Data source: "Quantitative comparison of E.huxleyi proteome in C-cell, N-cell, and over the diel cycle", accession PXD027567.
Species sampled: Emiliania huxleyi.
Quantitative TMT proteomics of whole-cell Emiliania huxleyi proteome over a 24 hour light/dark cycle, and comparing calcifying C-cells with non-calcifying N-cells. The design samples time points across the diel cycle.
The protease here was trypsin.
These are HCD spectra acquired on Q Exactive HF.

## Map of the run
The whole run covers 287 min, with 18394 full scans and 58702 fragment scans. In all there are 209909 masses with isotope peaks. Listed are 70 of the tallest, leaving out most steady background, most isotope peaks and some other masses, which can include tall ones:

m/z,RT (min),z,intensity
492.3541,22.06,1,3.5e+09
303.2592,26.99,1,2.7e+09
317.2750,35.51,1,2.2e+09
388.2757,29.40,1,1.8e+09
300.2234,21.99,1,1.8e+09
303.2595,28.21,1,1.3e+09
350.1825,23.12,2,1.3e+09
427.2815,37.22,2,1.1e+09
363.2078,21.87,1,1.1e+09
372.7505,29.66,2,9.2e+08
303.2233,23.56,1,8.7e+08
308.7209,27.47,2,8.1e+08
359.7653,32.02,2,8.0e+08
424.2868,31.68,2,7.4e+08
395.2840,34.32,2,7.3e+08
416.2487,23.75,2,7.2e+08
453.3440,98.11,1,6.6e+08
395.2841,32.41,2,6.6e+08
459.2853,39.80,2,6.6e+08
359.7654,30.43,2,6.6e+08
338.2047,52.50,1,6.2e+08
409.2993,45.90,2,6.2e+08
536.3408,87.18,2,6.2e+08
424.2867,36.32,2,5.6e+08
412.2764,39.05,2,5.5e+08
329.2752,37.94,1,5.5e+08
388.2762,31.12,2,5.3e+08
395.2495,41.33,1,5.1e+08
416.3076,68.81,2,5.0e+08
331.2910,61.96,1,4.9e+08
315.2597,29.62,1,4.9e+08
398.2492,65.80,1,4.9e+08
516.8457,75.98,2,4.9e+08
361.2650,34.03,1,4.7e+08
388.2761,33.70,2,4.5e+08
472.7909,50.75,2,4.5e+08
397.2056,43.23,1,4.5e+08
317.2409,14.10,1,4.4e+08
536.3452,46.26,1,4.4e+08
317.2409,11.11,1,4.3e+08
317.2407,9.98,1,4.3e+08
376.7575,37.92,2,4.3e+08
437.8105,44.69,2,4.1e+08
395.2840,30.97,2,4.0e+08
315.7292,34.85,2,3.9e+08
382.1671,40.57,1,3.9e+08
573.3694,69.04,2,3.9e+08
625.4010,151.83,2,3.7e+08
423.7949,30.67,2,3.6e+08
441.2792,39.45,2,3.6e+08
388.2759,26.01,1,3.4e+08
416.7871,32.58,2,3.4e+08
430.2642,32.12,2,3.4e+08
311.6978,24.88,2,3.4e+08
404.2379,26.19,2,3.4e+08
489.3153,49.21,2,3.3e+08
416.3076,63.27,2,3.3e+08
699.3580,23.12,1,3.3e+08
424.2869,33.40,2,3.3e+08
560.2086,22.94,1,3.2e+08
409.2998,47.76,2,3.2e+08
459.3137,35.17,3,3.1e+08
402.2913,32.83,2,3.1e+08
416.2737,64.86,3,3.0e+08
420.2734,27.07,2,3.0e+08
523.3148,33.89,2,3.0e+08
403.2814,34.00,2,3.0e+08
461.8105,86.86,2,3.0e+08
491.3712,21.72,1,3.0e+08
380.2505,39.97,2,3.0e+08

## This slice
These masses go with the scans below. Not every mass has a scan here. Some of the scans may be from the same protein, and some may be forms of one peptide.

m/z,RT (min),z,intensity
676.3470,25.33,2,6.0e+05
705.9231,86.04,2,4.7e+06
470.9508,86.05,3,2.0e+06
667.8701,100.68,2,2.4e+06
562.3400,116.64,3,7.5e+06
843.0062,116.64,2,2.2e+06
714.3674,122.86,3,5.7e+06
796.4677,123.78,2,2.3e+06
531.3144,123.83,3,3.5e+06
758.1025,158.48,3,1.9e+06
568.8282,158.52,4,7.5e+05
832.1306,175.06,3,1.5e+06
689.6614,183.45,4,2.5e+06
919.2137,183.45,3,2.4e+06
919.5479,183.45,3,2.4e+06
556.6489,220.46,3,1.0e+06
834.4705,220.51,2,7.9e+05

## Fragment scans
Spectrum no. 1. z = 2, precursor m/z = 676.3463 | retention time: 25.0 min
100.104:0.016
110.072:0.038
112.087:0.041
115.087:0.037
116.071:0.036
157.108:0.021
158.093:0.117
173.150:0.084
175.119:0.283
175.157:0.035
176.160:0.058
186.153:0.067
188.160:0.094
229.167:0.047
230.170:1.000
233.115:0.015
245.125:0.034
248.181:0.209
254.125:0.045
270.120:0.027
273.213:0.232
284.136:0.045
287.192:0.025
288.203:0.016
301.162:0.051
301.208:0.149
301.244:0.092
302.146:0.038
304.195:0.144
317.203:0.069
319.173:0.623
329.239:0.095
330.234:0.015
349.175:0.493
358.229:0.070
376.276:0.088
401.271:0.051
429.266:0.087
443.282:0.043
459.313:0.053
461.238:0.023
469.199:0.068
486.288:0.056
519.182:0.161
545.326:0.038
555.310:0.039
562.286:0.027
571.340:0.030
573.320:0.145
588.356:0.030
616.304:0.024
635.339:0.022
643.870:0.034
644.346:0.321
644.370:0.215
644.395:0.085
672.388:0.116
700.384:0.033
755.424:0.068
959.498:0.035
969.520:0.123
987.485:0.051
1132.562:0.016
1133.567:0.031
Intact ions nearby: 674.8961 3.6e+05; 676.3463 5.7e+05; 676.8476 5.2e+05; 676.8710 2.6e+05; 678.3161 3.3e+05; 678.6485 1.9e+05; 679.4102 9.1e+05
Fragment annotation: y1 = 175.12, y3 = 319.17, b1 = 301.21, b2 = 358.23, b3 = 429.27, b4 = 486.29, b5 = 573.32, b6 = 672.39, y1-H2O = 157.11, y1-NH3 = 158.09, y2-NH3 = 245.13, y3-H2O = 301.16, y3-NH3 = 302.15, y6-CH4SO = 616.30, y11-CH4SO = 987.49, b5-H2O = 555.31, b7-CH4SO = 755.42, b9-CH4SO = 969.52, a1 = 273.21, a2 = 330.23, a3 = 401.27, a5 = 545.33, a6 = 644.40, precursor-CH4SO(2+) = 644.35, imm. R-NH3 = 112.09, intact tag = 230.17
Suggested sequence: (+229.16)-AGAGSVM(+15.99)VDGSR
Probability correct: 95%
Runners-up: n/a
Source protein: protochlorophyllide reductase (EHUX00137_LOCUS20323, A0A7S3SGA9)

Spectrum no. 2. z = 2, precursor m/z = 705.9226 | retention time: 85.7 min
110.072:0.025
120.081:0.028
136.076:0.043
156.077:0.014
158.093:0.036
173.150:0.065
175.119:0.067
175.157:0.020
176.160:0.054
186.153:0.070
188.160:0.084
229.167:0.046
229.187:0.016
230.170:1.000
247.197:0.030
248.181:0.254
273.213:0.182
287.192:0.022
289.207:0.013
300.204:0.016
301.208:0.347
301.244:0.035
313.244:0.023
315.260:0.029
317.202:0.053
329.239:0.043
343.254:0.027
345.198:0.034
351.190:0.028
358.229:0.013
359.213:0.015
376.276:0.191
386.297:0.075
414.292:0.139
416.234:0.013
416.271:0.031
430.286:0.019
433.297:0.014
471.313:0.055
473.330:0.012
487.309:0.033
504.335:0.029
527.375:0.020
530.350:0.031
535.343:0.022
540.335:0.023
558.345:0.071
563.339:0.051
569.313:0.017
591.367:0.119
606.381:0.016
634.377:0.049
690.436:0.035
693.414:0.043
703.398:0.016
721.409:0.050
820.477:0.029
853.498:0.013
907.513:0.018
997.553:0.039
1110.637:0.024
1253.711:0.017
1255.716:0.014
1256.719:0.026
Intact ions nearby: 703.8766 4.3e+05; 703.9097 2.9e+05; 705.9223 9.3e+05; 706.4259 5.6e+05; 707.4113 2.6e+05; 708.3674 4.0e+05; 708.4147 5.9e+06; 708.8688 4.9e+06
Fragment annotation: y1 = 376.28, y2 = 504.34, y3 = 591.37, y4 = 690.44, y5 = 853.50, y7 = 997.55, y8 = 1110.64, b1 = 301.21, b2 = 414.29, b3 = 471.31, b4 = 558.35, b5 = 721.41, b6 = 820.48, b7 = 907.51, y2-NH3 = 487.31, b4-H2O = 540.34, b5-H2O = 703.40, a1 = 273.21, a2 = 386.30, a4 = 530.35, a5 = 693.41, imm. Y = 136.08, intact tag = 230.17
Suggested sequence: (+229.16)-AIGSYVSQK(+229.16)
Probability correct: 99%
Runners-up: n/a
Source protein: protochlorophyllide reductase (EHUX00137_LOCUS20323, A0A7S3SGA9)

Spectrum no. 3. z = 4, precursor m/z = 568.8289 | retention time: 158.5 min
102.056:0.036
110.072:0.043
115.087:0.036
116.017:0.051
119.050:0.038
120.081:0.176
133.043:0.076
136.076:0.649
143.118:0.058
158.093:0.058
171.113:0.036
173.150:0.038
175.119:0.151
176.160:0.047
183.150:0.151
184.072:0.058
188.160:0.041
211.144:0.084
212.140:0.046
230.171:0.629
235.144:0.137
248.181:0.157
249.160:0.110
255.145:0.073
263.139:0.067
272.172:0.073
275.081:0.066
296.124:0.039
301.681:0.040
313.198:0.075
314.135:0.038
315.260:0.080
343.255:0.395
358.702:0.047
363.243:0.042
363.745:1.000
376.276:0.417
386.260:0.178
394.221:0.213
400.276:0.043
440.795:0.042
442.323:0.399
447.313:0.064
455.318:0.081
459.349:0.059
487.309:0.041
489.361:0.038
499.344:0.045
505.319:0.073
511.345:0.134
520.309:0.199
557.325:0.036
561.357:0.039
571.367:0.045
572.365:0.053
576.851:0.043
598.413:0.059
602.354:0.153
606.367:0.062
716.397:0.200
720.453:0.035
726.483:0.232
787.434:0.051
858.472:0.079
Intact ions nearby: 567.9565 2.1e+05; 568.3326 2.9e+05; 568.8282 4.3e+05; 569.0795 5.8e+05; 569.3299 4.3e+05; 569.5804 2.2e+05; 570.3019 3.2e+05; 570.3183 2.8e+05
Fragment annotation: y1 = 175.12, y2 = 272.17, y4 = 726.48, y4(2+) = 363.75, y7(2+) = 520.31, y8(2+) = 576.85, b1 = 343.26, b2 = 442.32, b3 = 602.35, b4 = 716.40, b5 = 787.43, b6 = 858.47, y1-NH3 = 158.09, y2-NH3 = 255.15, a1 = 315.26, int. AV-CO = 143.12, int. AV = 171.11, int. LP-CO = 183.15, int. LP = 211.14, int. VY-CO = 235.14, int. VY = 263.14, int. C(+57.02)N = 275.08, int. PTD-H2O = 296.12, int. PTD = 314.14, int. PK(+229.16) = 455.32, imm. C(cam) = 133.04, imm. Y = 136.08, intact tag = 230.17
Suggested sequence: (+229.16)-LVC(+57.02)NAAVYLPTDPK(+229.16)PR
Probability correct: 99%
Runners-up: n/a
Source protein: protochlorophyllide reductase (EHUX00137_LOCUS20323, A0A7S3SGA9)

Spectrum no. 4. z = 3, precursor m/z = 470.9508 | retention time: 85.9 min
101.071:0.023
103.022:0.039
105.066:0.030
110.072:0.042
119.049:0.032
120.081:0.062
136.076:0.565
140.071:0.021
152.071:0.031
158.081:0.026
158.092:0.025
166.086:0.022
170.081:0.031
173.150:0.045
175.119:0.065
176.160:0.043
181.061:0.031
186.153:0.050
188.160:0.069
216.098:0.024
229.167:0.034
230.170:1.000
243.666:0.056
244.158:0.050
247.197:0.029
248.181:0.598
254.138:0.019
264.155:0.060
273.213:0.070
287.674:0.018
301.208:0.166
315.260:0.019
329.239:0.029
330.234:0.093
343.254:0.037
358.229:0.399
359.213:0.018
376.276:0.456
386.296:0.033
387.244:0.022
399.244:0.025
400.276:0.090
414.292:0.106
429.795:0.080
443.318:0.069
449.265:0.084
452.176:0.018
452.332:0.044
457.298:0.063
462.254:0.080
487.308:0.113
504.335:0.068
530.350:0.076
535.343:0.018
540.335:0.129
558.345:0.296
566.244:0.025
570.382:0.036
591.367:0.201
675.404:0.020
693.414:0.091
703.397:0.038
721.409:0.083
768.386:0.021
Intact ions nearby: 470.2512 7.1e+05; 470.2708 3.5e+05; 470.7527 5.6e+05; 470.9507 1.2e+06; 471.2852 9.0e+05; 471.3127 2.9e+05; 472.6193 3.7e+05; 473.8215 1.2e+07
Same neutral mass as scan 2, at another charge and at about the same time. Shared peaks include scan 2's b1, b2, b4, b5, y1, y2 and y3.
Fragment annotation: y1 = 376.28, y2 = 504.34, y3 = 591.37, b1 = 301.21, b2 = 414.29, b4 = 558.35, b5 = 721.41, y2-NH3 = 487.31, y2-NH3(2+) = 244.16, y3-NH3(2+) = 287.67, y6-NH3(2+) = 462.25, b4-H2O = 540.34, b5-H2O = 703.40, a1 = 273.21, a2 = 386.30, a3 = 443.32, a4 = 530.35, a5 = 693.41, imm. Q = 101.07, imm. Y = 136.08, intact tag = 230.17
Suggested sequence: (+229.16)-AIGSYVSQK(+229.16)
Probability correct: 99%
Runners-up: n/a
Source protein: protochlorophyllide reductase (EHUX00137_LOCUS20323, A0A7S3SGA9)

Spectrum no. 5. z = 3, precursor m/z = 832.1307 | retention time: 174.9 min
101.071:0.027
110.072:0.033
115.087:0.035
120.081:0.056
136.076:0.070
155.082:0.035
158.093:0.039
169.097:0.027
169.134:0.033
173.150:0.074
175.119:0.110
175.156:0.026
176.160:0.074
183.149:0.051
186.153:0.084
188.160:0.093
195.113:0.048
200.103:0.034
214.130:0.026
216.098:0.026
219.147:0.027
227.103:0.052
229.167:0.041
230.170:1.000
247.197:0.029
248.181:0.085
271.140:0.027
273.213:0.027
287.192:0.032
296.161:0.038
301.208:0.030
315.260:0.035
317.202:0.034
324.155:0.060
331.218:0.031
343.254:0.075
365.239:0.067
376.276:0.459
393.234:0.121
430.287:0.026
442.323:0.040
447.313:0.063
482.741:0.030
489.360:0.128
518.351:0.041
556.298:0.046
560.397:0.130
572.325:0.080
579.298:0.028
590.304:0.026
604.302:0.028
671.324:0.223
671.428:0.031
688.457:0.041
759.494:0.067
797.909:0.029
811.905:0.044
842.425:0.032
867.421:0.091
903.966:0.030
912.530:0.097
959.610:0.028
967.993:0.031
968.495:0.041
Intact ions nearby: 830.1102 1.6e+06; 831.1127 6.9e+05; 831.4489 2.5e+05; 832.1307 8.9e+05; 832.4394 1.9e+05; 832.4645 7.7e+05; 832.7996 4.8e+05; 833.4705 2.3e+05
Fragment annotation: y1 = 376.28, y2 = 489.36, y3 = 560.40, y4 = 688.46, y5 = 759.49, y7 = 959.61, y15(2+) = 912.53, b1 = 393.23, b2 = 556.30, b3 = 671.32, b8(2+) = 604.30, b12(2+) = 811.91, b14(2+) = 903.97, b15(2+) = 967.99, y4-NH3 = 671.43, b5-NH3 = 867.42, b6-NH3(2+) = 482.74, a1 = 365.24, int. AQA = 271.14, int. PPE = 324.16, imm. Q = 101.07, imm. Y = 136.08, intact tag = 230.17, b15(2+) 13C = 968.50
Suggested sequence: (+229.16)-YYDGRPPELSQSIAQALK(+229.16)
Probability correct: 99%
Runners-up: n/a
Source protein: protochlorophyllide reductase (EHUX00137_LOCUS20323, A0A7S3SGA9)

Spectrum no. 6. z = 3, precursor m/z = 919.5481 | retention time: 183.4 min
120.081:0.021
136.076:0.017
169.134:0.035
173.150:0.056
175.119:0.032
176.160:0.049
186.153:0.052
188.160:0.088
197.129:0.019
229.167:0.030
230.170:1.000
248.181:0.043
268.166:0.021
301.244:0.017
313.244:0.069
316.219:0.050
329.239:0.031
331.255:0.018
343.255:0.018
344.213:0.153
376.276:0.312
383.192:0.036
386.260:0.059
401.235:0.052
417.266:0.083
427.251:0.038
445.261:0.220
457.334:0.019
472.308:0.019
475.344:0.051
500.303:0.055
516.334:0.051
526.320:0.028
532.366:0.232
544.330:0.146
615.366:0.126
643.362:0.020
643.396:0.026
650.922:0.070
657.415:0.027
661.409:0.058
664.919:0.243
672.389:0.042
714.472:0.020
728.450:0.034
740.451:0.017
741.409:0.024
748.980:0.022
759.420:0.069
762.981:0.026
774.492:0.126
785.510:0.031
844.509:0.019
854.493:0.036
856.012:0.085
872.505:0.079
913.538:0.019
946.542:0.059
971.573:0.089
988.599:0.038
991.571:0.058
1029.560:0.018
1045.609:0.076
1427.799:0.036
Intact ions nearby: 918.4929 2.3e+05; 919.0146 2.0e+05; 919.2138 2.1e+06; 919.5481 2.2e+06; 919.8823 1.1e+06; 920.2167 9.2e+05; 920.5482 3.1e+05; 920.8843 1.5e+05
Fragment annotation: y1 = 376.28, y2 = 475.34, y3 = 532.37, y4 = 661.41, y5 = 774.49, y7 = 946.54, y8 = 1045.61, y12 = 1427.80, b1 = 344.21, b2 = 445.26, b3 = 544.33, b4 = 615.37, b5 = 672.39, b6 = 759.42, b7 = 872.51, b8 = 971.57, b9(2+) = 664.92, b11(2+) = 762.98, b13(2+) = 856.01, b16(2+) = 991.57, y2-H2O = 457.33, y4-H2O = 643.40, b2-H2O = 427.25, b3-H2O = 526.32, b6-H2O = 741.41, b7-H2O = 854.49, a1 = 316.22, a2 = 417.27, a3 = 516.33, a7 = 844.51, precursor-NH3(3+) = 913.54, int. PV-CO = 169.13, int. PV = 197.13, int. PVA = 268.17, int. PVAD = 383.19, intact tag = 230.17
Suggested sequence: (+229.16)-NTVAGSLVK(+229.16)PVADVGDLEGVK(+229.16) via the M+1 peak
Probability correct: 99%
Runners-up: n/a
Source protein: protochlorophyllide reductase (EHUX00137_LOCUS20323, A0A7S3SGA9)

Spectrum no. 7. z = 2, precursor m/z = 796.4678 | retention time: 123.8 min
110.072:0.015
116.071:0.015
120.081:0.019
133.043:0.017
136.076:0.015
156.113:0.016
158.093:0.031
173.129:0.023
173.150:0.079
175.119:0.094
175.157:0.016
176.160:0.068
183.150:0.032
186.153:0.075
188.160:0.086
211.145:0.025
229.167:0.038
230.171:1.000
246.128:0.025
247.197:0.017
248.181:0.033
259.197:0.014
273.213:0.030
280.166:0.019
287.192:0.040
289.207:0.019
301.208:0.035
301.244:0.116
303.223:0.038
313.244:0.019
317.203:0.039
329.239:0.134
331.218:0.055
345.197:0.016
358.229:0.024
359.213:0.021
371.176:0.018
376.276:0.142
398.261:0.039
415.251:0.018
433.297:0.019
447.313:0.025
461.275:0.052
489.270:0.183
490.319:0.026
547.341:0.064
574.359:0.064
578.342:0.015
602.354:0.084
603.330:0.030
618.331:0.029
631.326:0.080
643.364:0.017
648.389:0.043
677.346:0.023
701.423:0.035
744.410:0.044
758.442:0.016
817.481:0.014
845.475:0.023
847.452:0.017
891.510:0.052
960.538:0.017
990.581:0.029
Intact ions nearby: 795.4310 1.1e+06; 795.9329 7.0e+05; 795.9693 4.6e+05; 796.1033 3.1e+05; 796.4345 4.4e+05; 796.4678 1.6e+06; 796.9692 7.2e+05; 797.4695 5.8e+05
Fragment annotation: y1 = 376.28, y2 = 490.32, y3 = 547.34, y4 = 648.39, y7 = 891.51, y8 = 990.58, b1 = 329.24, b2 = 489.27, b3 = 602.35, b4 = 701.42, b5 = 758.44, b6 = 845.48, a1 = 301.24, a2 = 461.28, a3 = 574.36, a6 = 817.48, imm. C(cam) = 133.04, intact tag = 230.17
Suggested sequence: (+229.16)-VC(+57.02)IVGSVTGNK(+229.16)
Probability correct: 99%
Runners-up: n/a
Source protein: protochlorophyllide reductase (EHUX00137_LOCUS20323, A0A7S3SGA9)

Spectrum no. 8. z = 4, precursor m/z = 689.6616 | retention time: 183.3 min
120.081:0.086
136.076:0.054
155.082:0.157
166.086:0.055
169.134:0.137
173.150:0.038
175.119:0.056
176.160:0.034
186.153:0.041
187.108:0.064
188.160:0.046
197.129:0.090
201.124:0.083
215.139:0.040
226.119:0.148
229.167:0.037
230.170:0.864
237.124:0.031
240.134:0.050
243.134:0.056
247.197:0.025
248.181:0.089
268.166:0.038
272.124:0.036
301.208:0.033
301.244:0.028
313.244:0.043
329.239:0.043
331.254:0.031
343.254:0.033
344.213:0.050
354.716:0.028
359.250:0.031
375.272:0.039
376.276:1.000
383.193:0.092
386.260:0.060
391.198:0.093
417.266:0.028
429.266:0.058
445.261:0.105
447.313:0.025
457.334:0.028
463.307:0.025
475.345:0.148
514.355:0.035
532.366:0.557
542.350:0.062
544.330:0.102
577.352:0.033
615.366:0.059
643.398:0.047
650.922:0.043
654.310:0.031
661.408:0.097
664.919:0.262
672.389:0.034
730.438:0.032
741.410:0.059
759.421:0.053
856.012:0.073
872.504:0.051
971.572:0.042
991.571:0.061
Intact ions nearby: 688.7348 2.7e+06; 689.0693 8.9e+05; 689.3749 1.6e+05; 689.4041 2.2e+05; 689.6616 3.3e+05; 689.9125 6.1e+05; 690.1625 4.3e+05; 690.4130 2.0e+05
Fragment annotation: y1 = 376.28, y2 = 475.35, y3 = 532.37, y4 = 661.41, b1 = 344.21, b2 = 445.26, b3 = 544.33, b4 = 615.37, b5 = 672.39, b6 = 759.42, b7 = 872.50, b8 = 971.57, b9(2+) = 664.92, b13(2+) = 856.01, b16(2+) = 991.57, y1-NH3 = 359.25, y2-H2O = 457.33, y3-H2O = 514.36, y4-H2O = 643.40, b6-H2O = 741.41, a2 = 417.27, int. PV-CO = 169.13, int. PV = 197.13, int. TV = 201.12, int. LE-CO = 215.14, int. LE = 243.13, int. PVA = 268.17, int. DVG = 272.12, int. PVAD = 383.19, intact tag = 230.17
Suggested sequence: (+229.16)-NTVAGSLVK(+229.16)PVADVGDLEGVK(+229.16)
Probability correct: 99%
Runners-up: n/a
Source protein: protochlorophyllide reductase (EHUX00137_LOCUS20323, A0A7S3SGA9)

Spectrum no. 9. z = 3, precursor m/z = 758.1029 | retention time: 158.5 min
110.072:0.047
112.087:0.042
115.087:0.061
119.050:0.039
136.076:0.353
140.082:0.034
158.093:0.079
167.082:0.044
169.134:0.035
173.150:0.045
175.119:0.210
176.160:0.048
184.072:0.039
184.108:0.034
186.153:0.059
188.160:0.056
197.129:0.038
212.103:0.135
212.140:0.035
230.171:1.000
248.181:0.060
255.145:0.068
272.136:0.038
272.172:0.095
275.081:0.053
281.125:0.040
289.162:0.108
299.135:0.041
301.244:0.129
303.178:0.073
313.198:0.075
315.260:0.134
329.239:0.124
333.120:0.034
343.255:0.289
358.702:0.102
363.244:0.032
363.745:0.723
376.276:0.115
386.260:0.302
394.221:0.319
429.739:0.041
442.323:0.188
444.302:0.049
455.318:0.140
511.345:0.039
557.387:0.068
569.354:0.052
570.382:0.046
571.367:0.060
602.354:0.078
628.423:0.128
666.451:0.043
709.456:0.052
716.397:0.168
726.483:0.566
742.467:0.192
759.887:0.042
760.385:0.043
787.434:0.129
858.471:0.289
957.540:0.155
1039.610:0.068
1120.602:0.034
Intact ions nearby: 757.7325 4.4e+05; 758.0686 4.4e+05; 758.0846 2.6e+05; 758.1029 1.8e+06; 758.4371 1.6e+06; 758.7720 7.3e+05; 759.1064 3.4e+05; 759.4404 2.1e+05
The same neutral mass as scan 3, at another charge and at about the same time. Shared peaks include that scan's b3, b4, b5, b6, y1, y2, y4 and y4(2+).
Fragment annotation: y1 = 175.12, y2 = 272.17, y4 = 726.48, y4(2+) = 363.75, y7 = 1039.61, b1 = 343.26, b2 = 442.32, b3 = 602.35, b4 = 716.40, b5 = 787.43, b6 = 858.47, b7 = 957.54, b8 = 1120.60, y1-NH3 = 158.09, y2-NH3 = 255.15, y4-NH3 = 709.46, a1 = 315.26, int. C(+57.02)N = 275.08, int. PK(+229.16) = 455.32, imm. R-NH3 = 112.09, imm. Y = 136.08, intact tag = 230.17
Suggested sequence: (+229.16)-LVC(+57.02)NAAVYLPTDPK(+229.16)PR
Probability correct: 99%
Runners-up: n/a
Source protein: protochlorophyllide reductase (EHUX00137_LOCUS20323, A0A7S3SGA9)

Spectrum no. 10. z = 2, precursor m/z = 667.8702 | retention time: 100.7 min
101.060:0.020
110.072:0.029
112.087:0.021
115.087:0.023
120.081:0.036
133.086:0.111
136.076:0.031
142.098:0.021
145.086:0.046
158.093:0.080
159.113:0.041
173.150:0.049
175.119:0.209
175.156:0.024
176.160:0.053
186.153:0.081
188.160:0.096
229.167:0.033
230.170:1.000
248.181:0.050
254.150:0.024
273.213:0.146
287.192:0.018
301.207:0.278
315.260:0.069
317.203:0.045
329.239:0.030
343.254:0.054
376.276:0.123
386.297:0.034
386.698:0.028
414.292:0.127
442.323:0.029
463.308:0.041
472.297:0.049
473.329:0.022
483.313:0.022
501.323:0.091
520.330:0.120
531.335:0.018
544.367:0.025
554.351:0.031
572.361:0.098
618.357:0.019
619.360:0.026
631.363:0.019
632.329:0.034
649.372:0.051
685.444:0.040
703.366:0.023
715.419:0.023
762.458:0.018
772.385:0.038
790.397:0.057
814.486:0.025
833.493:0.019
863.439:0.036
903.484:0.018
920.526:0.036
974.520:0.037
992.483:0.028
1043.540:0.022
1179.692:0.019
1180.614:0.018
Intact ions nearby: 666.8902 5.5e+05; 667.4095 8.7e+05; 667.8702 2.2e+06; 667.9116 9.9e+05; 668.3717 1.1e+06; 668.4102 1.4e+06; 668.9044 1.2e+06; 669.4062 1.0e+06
Fragment annotation: y1 = 175.12, y8 = 863.44, y9 = 992.48, b1 = 343.25, b2 = 472.30, b3 = 632.33, b4 = 703.37, b5 = 790.40, b6 = 903.48, b7 = 974.52, y1-NH3 = 158.09, b5-H2O = 772.39, b8-H2O = 1043.54, a1 = 315.26, imm. R-NH3 = 112.09, intact tag = 230.17
Suggested sequence: (+229.16)-LEC(+57.02)ASLASVR
Probability correct: 99%
Runners-up: n/a
Source protein: protochlorophyllide reductase (EHUX00137_LOCUS20323, A0A7S3SGA9)
Another precursor seems to contribute: (+229.16)-ALSAIEGSK(+229.16), 2+, precursor 667.41. Ions: y1 = 376.28, b2 = 414.29, y2 = 463.31, b3 = 501.32, y3 = 520.33, b4 = 572.36, y4 = 649.37, b5 = 685.44, y5 = 762.46, b6 = 814.49, y6 = 833.49, y7 = 920.53

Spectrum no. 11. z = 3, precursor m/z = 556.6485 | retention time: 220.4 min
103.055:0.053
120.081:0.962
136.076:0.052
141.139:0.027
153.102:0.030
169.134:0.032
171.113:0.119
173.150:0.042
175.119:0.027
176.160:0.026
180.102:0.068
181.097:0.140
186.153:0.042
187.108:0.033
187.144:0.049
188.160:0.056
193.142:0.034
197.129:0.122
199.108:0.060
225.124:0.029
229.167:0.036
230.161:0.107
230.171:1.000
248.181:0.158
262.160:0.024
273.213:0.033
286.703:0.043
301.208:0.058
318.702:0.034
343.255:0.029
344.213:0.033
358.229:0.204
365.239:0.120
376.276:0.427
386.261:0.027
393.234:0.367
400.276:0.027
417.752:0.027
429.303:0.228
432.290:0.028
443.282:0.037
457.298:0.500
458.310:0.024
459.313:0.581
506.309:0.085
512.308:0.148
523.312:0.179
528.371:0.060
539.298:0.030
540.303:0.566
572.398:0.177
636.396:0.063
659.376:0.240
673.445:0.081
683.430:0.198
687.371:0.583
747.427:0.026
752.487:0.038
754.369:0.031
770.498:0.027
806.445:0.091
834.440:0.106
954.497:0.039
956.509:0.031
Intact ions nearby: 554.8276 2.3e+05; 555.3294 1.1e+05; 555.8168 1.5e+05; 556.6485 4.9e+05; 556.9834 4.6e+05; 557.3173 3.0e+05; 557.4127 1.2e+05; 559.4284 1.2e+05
Fragment annotation: y1 = 376.28, y2 = 523.31, y2(2+) = 262.16, y3 = 636.40, y3(2+) = 318.70, y5(2+) = 417.75, b1 = 393.23, b2 = 540.30, b3 = 687.37, b4 = 834.44, y2-CH4SO = 459.31, y2-CH4SO(2+) = 230.16, y3-CH4SO = 572.40, y3-CH4SO(2+) = 286.70, y4-CH4SO = 673.45, y5-CH4SO = 770.50, a1 = 365.24, a2 = 512.31, a3 = 659.38, a4 = 806.45, int. PT-CO = 171.11, int. PT-H2O = 181.10, int. PT = 199.11, imm. F = 120.08, imm. Y = 136.08, intact tag = 230.17
Suggested sequence: (+229.16)-YFFFPTLM(+15.99)K(+229.16)
Probability correct: 99%
Runners-up: n/a
Source protein: protochlorophyllide reductase (EHUX00137_LOCUS20323, A0A7S3SGA9)

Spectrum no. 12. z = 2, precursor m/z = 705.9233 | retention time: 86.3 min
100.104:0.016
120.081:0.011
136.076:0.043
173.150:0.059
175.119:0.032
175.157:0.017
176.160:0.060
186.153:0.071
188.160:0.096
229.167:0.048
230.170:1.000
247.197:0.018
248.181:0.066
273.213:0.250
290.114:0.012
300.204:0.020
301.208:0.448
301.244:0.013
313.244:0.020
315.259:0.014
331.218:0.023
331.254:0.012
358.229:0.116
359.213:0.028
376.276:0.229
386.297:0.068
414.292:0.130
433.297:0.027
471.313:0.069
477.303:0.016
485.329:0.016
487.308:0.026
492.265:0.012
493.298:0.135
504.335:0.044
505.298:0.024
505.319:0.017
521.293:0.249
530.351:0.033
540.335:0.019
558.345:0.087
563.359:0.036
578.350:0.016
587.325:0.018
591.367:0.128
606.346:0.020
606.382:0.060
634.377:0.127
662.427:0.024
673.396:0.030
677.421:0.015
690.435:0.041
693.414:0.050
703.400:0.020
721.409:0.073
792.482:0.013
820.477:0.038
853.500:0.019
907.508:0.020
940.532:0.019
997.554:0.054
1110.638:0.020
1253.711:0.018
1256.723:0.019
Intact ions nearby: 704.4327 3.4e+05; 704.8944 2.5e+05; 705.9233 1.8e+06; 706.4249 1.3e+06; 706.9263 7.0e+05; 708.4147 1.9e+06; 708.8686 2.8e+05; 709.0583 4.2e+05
Same precursor as scan 2. The peaks in common include scan 2's b7, y1, y2, y3, y4, y5, y7 and y8.
Fragment annotation: y1 = 376.28, y2 = 504.34, y3 = 591.37, y4 = 690.44, y5 = 853.50, y6 = 940.53, y7 = 997.55, y8 = 1110.64, b1 = 301.21, b2 = 414.29, b3 = 471.31, b4 = 558.35, b5 = 721.41, b6 = 820.48, b7 = 907.51, y2-NH3 = 487.31, b4-H2O = 540.34, b5-H2O = 703.40, a1 = 273.21, a2 = 386.30, a4 = 530.35, a5 = 693.41, a6 = 792.48, imm. Y = 136.08, intact tag = 230.17
Suggested sequence: (+229.16)-AIGSYVSQK(+229.16)
Probability correct: 99%
Runners-up: n/a
Source protein: protochlorophyllide reductase (EHUX00137_LOCUS20323, A0A7S3SGA9)

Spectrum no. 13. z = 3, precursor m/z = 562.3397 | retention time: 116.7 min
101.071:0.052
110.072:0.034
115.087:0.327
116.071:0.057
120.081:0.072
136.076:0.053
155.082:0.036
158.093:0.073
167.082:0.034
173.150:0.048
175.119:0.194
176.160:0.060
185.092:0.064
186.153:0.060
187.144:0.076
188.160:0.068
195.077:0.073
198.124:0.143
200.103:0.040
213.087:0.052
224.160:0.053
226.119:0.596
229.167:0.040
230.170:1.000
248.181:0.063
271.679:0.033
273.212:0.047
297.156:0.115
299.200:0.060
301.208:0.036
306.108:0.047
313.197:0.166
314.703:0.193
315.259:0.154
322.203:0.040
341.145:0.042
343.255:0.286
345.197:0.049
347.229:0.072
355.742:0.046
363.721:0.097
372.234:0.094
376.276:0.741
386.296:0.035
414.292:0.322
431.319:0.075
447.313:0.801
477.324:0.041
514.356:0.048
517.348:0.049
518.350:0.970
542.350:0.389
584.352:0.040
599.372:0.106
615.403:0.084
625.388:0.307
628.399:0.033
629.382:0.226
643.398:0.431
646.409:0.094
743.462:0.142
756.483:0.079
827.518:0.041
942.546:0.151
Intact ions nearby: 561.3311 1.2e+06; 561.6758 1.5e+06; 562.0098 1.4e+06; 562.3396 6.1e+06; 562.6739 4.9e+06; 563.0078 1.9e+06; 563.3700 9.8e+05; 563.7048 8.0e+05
Fragment annotation: y1 = 376.28, y2 = 447.31, y2(2+) = 224.16, y3 = 518.35, y4 = 646.41, y5 = 743.46, y5(2+) = 372.23, b1 = 343.26, b2 = 414.29, b3 = 542.35, b4 = 643.40, b5 = 756.48, b6 = 827.52, b7 = 942.55, y4-H2O = 628.40, y4-NH3 = 629.38, y5-NH3(2+) = 363.72, b4-H2O = 625.39, a1 = 315.26, a2 = 386.30, a3 = 514.36, a4 = 615.40, int. DP-CO = 185.09, int. PQ-CO = 198.12, int. AQ = 200.10, int. DP = 213.09, int. PQ = 226.12, int. PQA = 297.16, int. DPQ = 341.15, imm. Q = 101.07, intact tag = 230.17
Suggested sequence: (+229.16)-LAQTIADPQAAK(+229.16)
Probability correct: 99%
Runners-up: n/a
Source protein: protochlorophyllide reductase (EHUX00137_LOCUS20323, A0A7S3SGA9)

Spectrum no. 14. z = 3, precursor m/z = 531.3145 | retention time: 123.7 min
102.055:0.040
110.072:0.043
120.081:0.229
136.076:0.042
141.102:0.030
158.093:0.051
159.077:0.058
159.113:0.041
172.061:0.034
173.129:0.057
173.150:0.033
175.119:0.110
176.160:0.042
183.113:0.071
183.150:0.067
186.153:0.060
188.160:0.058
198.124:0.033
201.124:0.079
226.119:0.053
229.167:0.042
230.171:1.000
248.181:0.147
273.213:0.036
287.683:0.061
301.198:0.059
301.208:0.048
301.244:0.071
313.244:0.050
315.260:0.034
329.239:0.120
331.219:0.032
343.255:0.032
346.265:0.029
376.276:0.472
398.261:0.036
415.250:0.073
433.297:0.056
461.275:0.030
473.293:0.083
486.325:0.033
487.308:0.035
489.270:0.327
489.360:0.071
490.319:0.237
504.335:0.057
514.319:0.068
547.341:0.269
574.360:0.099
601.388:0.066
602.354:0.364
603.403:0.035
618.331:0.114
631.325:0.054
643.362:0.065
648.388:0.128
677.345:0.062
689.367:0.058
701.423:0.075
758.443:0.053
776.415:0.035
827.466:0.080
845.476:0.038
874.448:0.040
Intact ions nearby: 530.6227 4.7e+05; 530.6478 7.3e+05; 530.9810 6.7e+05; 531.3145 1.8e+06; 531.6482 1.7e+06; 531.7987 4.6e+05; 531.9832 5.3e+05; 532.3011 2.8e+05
Same neutral mass as scan 7, in a different charge state and at about the same time. The peaks in common include that scan's b3, b4, b5, b6, y1, y2, y3 and y4.
Fragment annotation: y1 = 376.28, y2 = 490.32, y3 = 547.34, y4 = 648.39, b1 = 329.24, b2 = 489.27, b3 = 602.35, b4 = 701.42, b5 = 758.44, b6 = 845.48, y2-NH3 = 473.29, b6-H2O = 827.47, a1 = 301.24, a2 = 461.28, a3 = 574.36, intact tag = 230.17
Suggested sequence: (+229.16)-VC(+57.02)IVGSVTGNK(+229.16)
Probability correct: 99%
Runners-up: n/a
Source protein: protochlorophyllide reductase (EHUX00137_LOCUS20323, A0A7S3SGA9)

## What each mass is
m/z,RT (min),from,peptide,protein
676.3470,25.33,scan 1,(+229.16)-AGAGSVM(+15.99)VDGSR,protochlorophyllide reductase (A0A7S3SGA9)
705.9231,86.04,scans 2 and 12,(+229.16)-AIGSYVSQK(+229.16),protochlorophyllide reductase (A0A7S3SGA9)
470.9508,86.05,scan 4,(+229.16)-AIGSYVSQK(+229.16),protochlorophyllide reductase (A0A7S3SGA9)
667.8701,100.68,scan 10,(+229.16)-LEC(+57.02)ASLASVR,protochlorophyllide reductase (A0A7S3SGA9)
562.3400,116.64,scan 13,(+229.16)-LAQTIADPQAAK(+229.16),protochlorophyllide reductase (A0A7S3SGA9)
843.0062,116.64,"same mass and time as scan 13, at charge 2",(+229.16)-LAQTIADPQAAK(+229.16),protochlorophyllide reductase (A0A7S3SGA9)
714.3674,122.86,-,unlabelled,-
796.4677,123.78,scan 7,(+229.16)-VC(+57.02)IVGSVTGNK(+229.16),protochlorophyllide reductase (A0A7S3SGA9)
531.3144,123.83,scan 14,(+229.16)-VC(+57.02)IVGSVTGNK(+229.16),protochlorophyllide reductase (A0A7S3SGA9)
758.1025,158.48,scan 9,(+229.16)-LVC(+57.02)NAAVYLPTDPK(+229.16)PR,protochlorophyllide reductase (A0A7S3SGA9)
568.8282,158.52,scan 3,(+229.16)-LVC(+57.02)NAAVYLPTDPK(+229.16)PR,protochlorophyllide reductase (A0A7S3SGA9)
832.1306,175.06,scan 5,(+229.16)-YYDGRPPELSQSIAQALK(+229.16),protochlorophyllide reductase (A0A7S3SGA9)
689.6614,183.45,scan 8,(+229.16)-NTVAGSLVK(+229.16)PVADVGDLEGVK(+229.16),protochlorophyllide reductase (A0A7S3SGA9)
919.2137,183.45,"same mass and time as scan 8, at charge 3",(+229.16)-NTVAGSLVK(+229.16)PVADVGDLEGVK(+229.16),protochlorophyllide reductase (A0A7S3SGA9)
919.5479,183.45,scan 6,(+229.16)-NTVAGSLVK(+229.16)PVADVGDLEGVK(+229.16) via the M+1 peak,protochlorophyllide reductase (A0A7S3SGA9)
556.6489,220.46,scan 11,(+229.16)-YFFFPTLM(+15.99)K(+229.16),protochlorophyllide reductase (A0A7S3SGA9)
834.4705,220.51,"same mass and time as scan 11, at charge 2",(+229.16)-YFFFPTLM(+15.99)K(+229.16),protochlorophyllide reductase (A0A7S3SGA9)

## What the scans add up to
- Scans 1, 2, 3, 4, 5, 6, 7, 8, 9, 10, 11, 12, 13 and 14: 9 peptides of protochlorophyllide reductase (EHUX00137_LOCUS20323, A0A7S3SGA9). These scans cover residues 70-87, 150-159, 177-192, 228-271, 328-345 and 351-362 of its 419 residues.